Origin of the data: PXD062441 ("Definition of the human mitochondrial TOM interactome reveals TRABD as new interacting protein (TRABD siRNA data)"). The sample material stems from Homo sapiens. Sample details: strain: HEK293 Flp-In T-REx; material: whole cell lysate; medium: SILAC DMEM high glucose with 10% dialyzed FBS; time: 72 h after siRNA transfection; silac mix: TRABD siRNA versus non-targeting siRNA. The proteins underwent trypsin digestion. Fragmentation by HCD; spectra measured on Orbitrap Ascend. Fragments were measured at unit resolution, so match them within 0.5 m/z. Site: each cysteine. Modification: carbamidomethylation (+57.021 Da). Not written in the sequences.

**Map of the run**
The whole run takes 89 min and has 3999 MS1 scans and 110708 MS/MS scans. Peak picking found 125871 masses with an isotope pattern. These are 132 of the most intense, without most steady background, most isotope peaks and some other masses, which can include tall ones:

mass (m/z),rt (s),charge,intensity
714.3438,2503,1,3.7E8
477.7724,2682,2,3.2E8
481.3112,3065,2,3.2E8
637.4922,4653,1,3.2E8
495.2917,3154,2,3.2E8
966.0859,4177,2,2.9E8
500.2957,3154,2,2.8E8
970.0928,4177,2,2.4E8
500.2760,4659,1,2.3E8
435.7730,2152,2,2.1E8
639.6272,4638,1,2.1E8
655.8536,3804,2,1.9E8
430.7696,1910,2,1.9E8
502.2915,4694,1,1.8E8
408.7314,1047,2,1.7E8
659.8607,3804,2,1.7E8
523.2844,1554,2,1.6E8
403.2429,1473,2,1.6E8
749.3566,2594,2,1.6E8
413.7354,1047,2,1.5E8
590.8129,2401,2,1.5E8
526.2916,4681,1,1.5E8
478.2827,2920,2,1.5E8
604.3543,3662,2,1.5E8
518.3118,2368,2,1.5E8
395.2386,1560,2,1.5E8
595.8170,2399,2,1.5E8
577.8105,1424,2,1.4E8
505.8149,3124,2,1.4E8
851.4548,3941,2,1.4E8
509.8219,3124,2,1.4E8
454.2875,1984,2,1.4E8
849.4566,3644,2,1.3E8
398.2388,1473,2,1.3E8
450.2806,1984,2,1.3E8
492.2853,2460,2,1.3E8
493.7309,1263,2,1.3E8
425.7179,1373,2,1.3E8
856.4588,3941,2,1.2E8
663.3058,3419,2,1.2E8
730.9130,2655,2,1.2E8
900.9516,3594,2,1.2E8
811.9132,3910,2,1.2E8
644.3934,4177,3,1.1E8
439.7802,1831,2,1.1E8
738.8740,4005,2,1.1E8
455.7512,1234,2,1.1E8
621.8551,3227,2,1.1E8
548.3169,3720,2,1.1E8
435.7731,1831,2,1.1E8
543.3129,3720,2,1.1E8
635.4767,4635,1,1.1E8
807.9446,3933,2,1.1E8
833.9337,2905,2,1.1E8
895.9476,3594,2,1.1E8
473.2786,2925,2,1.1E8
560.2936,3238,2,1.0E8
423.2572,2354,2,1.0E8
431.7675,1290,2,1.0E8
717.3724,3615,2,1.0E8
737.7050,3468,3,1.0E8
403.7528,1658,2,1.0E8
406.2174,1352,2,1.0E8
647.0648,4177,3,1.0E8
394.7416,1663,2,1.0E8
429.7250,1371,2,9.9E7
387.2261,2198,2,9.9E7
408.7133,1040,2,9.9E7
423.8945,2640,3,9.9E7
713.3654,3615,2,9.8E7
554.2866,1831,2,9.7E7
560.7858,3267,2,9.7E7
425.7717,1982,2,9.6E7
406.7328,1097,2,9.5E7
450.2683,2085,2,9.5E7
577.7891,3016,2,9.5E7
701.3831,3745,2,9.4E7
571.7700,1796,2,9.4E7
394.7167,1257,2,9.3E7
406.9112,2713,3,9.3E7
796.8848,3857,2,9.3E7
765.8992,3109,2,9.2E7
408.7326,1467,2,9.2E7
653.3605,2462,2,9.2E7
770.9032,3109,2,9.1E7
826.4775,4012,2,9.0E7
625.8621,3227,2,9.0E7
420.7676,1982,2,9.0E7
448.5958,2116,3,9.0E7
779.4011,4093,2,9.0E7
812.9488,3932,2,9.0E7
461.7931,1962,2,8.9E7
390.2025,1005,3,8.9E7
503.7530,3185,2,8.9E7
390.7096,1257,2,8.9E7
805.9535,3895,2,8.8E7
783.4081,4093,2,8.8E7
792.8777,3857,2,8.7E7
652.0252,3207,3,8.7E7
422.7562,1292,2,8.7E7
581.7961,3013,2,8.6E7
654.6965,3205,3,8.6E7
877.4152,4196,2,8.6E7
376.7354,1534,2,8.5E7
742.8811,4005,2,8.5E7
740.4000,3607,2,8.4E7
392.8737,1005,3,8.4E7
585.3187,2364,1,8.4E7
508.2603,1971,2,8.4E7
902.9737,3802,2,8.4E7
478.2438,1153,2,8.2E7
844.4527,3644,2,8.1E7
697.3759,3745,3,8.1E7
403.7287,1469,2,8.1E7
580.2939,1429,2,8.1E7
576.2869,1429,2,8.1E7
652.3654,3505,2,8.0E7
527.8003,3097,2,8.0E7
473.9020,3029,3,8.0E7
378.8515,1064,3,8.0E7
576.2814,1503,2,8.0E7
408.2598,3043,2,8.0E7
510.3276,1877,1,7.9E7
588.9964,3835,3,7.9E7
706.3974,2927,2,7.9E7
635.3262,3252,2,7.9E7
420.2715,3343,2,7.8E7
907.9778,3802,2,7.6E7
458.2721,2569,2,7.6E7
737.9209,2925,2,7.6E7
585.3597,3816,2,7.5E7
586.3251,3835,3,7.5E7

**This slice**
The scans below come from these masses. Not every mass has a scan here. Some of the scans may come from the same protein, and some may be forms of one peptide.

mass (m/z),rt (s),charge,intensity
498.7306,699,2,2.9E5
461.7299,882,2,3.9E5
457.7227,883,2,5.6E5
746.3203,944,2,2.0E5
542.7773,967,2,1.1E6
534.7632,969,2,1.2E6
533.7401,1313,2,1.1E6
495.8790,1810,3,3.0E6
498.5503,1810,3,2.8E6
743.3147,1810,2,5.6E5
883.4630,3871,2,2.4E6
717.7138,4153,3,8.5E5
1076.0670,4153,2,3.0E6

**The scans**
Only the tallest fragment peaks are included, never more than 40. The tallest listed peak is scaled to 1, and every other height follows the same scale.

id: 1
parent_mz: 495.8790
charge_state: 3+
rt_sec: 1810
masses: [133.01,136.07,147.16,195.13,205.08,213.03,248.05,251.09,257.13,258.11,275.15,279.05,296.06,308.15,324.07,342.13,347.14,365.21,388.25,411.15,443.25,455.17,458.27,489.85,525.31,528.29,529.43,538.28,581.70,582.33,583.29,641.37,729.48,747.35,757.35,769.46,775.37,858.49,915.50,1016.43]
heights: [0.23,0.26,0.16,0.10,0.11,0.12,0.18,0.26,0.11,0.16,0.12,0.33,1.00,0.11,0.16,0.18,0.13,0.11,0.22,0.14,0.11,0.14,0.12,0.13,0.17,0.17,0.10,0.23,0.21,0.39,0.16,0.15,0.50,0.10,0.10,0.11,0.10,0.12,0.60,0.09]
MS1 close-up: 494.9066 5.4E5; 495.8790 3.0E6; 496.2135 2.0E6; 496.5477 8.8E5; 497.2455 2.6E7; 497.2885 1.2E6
Candidates:
#1 CYSCGEFGHIQK - 99%
Peaks accounted for:
y1: 147.16
y2: 275.15
y3: 388.25
y4: 525.31
y5: 582.33
y6: 729.48
y6 2+: 365.21
y7: 858.49
y8: 915.50
y8 2+: 458.27
y9 2+: 538.28
y10 2+: 581.70
b2: 324.07
b3: 411.15
b6: 757.35
y2-H2O: 257.13
y2-NH3: 258.11
a1: 133.01
a2: 296.06
p-H2O 3+: 489.85
immonium Y: 136.07
y5 13C: 583.29

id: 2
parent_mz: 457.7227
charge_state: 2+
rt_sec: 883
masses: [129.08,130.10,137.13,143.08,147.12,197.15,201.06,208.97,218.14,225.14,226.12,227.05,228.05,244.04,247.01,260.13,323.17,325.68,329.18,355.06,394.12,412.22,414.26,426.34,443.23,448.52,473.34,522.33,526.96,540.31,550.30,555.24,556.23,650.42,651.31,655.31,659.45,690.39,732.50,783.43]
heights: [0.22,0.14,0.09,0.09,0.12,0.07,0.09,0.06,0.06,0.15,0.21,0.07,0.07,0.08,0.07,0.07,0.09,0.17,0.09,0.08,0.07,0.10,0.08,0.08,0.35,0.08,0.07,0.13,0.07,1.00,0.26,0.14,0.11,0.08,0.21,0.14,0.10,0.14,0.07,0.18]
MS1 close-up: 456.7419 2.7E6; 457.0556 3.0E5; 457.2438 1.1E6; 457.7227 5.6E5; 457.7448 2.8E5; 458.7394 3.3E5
Candidates:
#1 MDQPPQAK - 99%
Peaks accounted for:
y1: 147.12
y2: 218.14
y4: 443.23
y5: 540.31
y7: 783.43
b2: 247.01
y1-H2O: 129.08
y2-NH3: 201.06
y3-NH3: 329.18
y6-NH3: 651.31

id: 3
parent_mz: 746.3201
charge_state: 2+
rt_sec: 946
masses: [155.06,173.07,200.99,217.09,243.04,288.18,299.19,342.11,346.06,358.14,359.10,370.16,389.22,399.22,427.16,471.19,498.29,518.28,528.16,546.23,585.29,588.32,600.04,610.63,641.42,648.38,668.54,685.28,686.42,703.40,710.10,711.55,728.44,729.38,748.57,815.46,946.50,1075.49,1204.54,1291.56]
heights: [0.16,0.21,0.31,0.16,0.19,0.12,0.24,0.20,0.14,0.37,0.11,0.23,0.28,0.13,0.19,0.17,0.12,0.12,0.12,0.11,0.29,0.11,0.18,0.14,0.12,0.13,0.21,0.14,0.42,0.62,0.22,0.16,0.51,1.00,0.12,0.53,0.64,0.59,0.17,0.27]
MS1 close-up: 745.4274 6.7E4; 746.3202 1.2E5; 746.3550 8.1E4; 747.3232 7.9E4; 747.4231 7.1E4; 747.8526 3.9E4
Candidates:
#1 AESEEMETSQAGSK(+8.01) - 99%
Peaks accounted for:
y1: 155.06
y3: 299.19
y4: 370.16
y5: 498.29
y6: 585.29
y7: 686.42
y8: 815.46
y9: 946.50
y10: 1075.49
y11: 1204.54
y12: 1291.56
b2: 200.99
b3: 288.18
b5: 546.23
b5-H2O: 528.16
a2: 173.07
a4: 389.22
a5: 518.28
b4-H2O or y8-H2O 2+: 399.22

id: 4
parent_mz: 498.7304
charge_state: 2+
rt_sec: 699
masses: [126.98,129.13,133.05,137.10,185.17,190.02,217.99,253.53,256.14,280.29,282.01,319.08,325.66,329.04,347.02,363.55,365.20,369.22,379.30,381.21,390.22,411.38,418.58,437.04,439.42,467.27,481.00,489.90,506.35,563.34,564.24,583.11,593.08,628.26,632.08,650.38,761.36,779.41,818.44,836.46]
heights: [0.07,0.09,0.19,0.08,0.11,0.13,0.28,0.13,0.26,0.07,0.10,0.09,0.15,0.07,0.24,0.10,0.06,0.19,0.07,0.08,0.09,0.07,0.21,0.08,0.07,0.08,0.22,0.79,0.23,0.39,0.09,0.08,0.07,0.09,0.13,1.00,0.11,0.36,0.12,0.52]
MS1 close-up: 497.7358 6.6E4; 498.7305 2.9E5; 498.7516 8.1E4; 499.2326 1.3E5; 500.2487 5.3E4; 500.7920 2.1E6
Candidates:
#1 CGESGHLAR(+10.01) - 99%
Peaks accounted for:
y1: 185.17
y2: 256.14
y3: 369.22
y4: 506.35
y5: 563.34
y6: 650.38
y6 2+: 325.66
y7: 779.41
y7 2+: 390.22
y8: 836.46
b2: 217.99
b3: 347.02
b6: 628.26
y7-H2O: 761.36
y7-H2O 2+: 381.21
y8-H2O: 818.44
b3-H2O: 329.04
a1: 133.05
a2: 190.02
a3: 319.08
p-H2O 2+: 489.90
y5 13C: 564.24

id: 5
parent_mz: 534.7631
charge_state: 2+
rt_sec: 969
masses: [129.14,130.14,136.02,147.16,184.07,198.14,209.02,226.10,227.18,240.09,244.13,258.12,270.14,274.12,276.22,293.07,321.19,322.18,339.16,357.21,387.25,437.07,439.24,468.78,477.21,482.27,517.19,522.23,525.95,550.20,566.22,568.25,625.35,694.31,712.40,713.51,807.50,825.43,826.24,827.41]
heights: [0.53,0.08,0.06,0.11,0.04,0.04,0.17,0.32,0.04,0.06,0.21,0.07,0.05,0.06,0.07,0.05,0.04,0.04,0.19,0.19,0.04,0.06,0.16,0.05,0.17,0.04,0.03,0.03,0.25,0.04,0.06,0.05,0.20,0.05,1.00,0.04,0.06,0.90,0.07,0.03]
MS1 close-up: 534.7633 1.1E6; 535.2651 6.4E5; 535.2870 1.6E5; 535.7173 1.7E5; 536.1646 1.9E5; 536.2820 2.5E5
Candidates:
#1 DKLSGEYEK - 99%
Peaks accounted for:
y1: 147.16
y2: 276.22
y3: 439.24
y4: 568.25
y5: 625.35
y6: 712.40
y7: 825.43
y8 2+: 477.21
b2: 244.13
b3: 357.21
y1-H2O: 129.14
y2-H2O: 258.12
y4-H2O: 550.20
y6-H2O: 694.31
y7-H2O: 807.50
b2-H2O: 226.10
b3-H2O: 339.16
p-H2O 2+: 525.95
immonium Y: 136.02
y6 13C: 713.51
y7 13C: 826.24

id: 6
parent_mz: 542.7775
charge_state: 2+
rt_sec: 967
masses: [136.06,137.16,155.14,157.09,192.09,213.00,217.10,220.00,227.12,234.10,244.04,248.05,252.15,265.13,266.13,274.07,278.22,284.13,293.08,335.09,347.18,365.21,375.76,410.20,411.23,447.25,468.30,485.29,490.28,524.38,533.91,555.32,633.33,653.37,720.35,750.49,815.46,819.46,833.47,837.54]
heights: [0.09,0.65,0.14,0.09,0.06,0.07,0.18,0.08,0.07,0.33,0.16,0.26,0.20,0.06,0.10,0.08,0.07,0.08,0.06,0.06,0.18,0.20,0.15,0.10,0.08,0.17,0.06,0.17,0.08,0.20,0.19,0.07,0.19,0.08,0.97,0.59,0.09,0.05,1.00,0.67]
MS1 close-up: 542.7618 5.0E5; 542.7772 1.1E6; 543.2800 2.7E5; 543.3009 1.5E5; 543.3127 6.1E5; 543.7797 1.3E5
Candidates:
#1 DK(+8.01)LSGEYEK(+8.01) - 99%
Peaks accounted for:
y1: 155.14
y2: 284.13
y3: 447.25
y5: 633.33
y6: 720.35
y7: 833.47
y8 2+: 485.29
b2: 252.15
b3: 365.21
y1-H2O: 137.16
y2-H2O: 266.13
y7-H2O: 815.46
b2-H2O: 234.10
b3-H2O: 347.18
p-H2O 2+: 533.91
immonium Y: 136.06

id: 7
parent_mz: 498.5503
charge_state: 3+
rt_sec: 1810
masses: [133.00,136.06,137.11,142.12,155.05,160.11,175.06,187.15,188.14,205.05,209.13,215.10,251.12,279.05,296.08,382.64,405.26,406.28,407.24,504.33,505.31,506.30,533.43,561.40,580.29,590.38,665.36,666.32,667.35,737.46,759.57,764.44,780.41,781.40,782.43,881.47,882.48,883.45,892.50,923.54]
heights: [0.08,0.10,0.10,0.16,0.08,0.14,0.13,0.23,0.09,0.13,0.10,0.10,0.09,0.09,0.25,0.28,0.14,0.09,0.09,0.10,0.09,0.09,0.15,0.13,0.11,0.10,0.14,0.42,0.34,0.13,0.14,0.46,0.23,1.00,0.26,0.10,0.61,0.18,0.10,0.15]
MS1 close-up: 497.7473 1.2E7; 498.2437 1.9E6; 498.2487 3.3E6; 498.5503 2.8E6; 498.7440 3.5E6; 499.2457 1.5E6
Compared with scan 1, the neutral mass is about 8.01 Da heavier. Moved by the same mass: scan 1's y1 to 155.05, y4 to 533.43, y5 to 590.38, y6 to 737.46, y8 to 923.54.
Candidates:
#1 CYSCGEFGHIQK(+8.01) - 99%
Peaks accounted for:
y1: 155.05
y2 2+: 142.12
y4: 533.43
y5: 590.38
y6: 737.46
y8: 923.54
a1: 133.00
a2 or y5 2+: 296.08
immonium Y: 136.06

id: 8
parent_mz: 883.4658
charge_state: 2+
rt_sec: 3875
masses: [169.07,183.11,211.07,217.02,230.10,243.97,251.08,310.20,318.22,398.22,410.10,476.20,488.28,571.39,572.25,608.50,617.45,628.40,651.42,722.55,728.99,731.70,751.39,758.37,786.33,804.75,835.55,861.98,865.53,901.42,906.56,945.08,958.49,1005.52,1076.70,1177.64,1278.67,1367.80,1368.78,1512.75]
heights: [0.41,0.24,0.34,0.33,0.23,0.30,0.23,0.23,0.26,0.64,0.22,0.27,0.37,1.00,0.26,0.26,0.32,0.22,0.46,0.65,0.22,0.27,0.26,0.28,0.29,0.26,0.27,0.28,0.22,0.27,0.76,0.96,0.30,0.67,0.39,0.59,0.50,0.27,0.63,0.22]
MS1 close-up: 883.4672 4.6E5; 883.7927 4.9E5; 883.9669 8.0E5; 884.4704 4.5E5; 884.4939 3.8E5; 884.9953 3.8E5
Candidates:
#1 LMNETTAVALAYGIYK(+8.01) - 99%
Peaks accounted for:
y2: 318.22
y5: 651.42
y6: 722.55
y7: 835.55
y8: 906.56
y9: 1005.52
y10: 1076.70
y11: 1177.64
b5-H2O: 571.39
a2: 217.02
b4 or y4: 488.28
y12 or b12: 1278.67

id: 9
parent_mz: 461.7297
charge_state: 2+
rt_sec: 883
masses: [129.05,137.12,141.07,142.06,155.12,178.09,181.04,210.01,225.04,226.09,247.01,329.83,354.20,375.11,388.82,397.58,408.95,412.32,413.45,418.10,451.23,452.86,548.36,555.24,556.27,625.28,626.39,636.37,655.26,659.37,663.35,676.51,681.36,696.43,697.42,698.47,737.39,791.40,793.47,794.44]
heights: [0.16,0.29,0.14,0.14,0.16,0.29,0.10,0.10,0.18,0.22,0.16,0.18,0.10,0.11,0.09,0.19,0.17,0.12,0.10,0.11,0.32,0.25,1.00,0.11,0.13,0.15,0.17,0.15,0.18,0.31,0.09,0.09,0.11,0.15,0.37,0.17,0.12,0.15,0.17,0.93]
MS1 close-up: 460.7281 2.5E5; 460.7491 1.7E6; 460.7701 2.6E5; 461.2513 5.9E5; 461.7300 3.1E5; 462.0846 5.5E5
Compared with scan 2, the neutral mass is about 8.01 Da heavier. Recurring here: scan 2's b2. Shifted by that mass: that scan's y1 to 155.12, y4 to 451.23, y5 to 548.36, y7 to 791.40.
Candidates:
#1 MDQPPQAK(+8.01) - 99%
Peaks accounted for:
y1: 155.12
y3: 354.20
y4: 451.23
y5: 548.36
y6: 676.51
y7: 791.40
b2: 247.01
b3: 375.11
b6: 697.42
y1-H2O: 137.12
y6-NH3: 659.37
y2 or y4 2+: 226.09
p-H2O 2+: 452.86
b6 13C: 698.47

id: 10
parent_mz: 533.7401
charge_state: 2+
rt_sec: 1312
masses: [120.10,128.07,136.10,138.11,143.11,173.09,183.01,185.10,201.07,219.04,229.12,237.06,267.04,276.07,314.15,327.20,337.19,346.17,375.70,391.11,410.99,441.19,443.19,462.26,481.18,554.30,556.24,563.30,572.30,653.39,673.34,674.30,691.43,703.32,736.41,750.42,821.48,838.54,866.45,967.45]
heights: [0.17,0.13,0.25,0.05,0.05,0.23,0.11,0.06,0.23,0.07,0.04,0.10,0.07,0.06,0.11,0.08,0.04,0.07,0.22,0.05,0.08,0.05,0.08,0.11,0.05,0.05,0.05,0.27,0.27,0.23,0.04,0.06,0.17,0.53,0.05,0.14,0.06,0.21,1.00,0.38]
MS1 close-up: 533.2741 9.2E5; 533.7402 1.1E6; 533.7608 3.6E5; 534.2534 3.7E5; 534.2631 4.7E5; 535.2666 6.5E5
Candidates:
#1 VTYMEEER(+10.01) - 99%
Peaks accounted for:
y1: 185.10
y2: 314.15
y3: 443.19
y4: 572.30
y5: 703.32
y6: 866.45
y7: 967.45
b2: 201.07
y4-H2O: 554.30
b2-H2O: 183.01
b3-H2O: 346.17
a2: 173.09
immonium Y: 136.10

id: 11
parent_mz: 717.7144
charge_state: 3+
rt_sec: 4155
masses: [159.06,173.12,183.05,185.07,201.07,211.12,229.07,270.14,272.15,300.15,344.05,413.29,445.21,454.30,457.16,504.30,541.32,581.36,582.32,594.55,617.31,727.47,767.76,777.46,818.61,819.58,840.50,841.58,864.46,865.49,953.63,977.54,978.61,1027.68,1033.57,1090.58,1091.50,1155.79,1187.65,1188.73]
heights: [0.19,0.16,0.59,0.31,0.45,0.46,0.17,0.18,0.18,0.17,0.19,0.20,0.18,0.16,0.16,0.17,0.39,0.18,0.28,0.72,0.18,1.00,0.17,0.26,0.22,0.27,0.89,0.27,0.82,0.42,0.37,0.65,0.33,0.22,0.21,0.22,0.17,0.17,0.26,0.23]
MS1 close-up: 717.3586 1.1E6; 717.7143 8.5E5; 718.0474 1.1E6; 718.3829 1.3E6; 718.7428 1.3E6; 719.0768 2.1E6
Candidates:
#1 TSTVDLPIENQLLWQIDR(+10.01) - 99%
Peaks accounted for:
y1: 185.07
y2: 300.15
y3: 413.29
y4: 541.32
y5: 727.47
y6: 840.50
y7: 953.63
y12 2+: 767.76
b5: 504.30
b6: 617.31
b3-H2O: 272.15
immonium W: 159.06
y6 13C: 841.58

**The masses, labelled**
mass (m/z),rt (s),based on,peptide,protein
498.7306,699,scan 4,CGESGHLAR(+10.01),CNBP
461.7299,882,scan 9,MDQPPQAK(+8.01),HSPA4
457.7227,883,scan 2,MDQPPQAK,HSPA4
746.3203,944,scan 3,AESEEMETSQAGSK(+8.01),HSPA4
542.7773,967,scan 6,DK(+8.01)LSGEYEK(+8.01),HSPA4
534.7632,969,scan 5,DKLSGEYEK,HSPA4
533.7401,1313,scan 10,VTYMEEER(+10.01),HSPA4
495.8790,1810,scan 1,CYSCGEFGHIQK,CNBP
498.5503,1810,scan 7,CYSCGEFGHIQK(+8.01),CNBP
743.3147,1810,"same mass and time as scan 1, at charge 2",CYSCGEFGHIQK,CNBP
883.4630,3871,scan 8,LMNETTAVALAYGIYK(+8.01),HSPA4 (or a close relative)
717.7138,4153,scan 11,TSTVDLPIENQLLWQIDR(+10.01),HSPA4
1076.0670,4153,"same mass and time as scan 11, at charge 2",TSTVDLPIENQLLWQIDR(+10.01),HSPA4

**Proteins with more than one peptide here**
- Scans 1, 4 and 7: 2 peptides of CCHC-type zinc finger nucleic acid binding protein (CNBP, P62633). These scans cover residues 119-130 and 161-169 of its 177 residues.
- Scans 2, 3, 5, 6, 8, 9, 10 and 11: 6 peptides of Heat shock 70 kDa protein 4 (HSPA4, P34932). These scans cover residues 103-110, 170-185, 544-557, 561-568, 574-591 and 630-638 of its 840 residues. 1 of the peptides could also come from a close relative.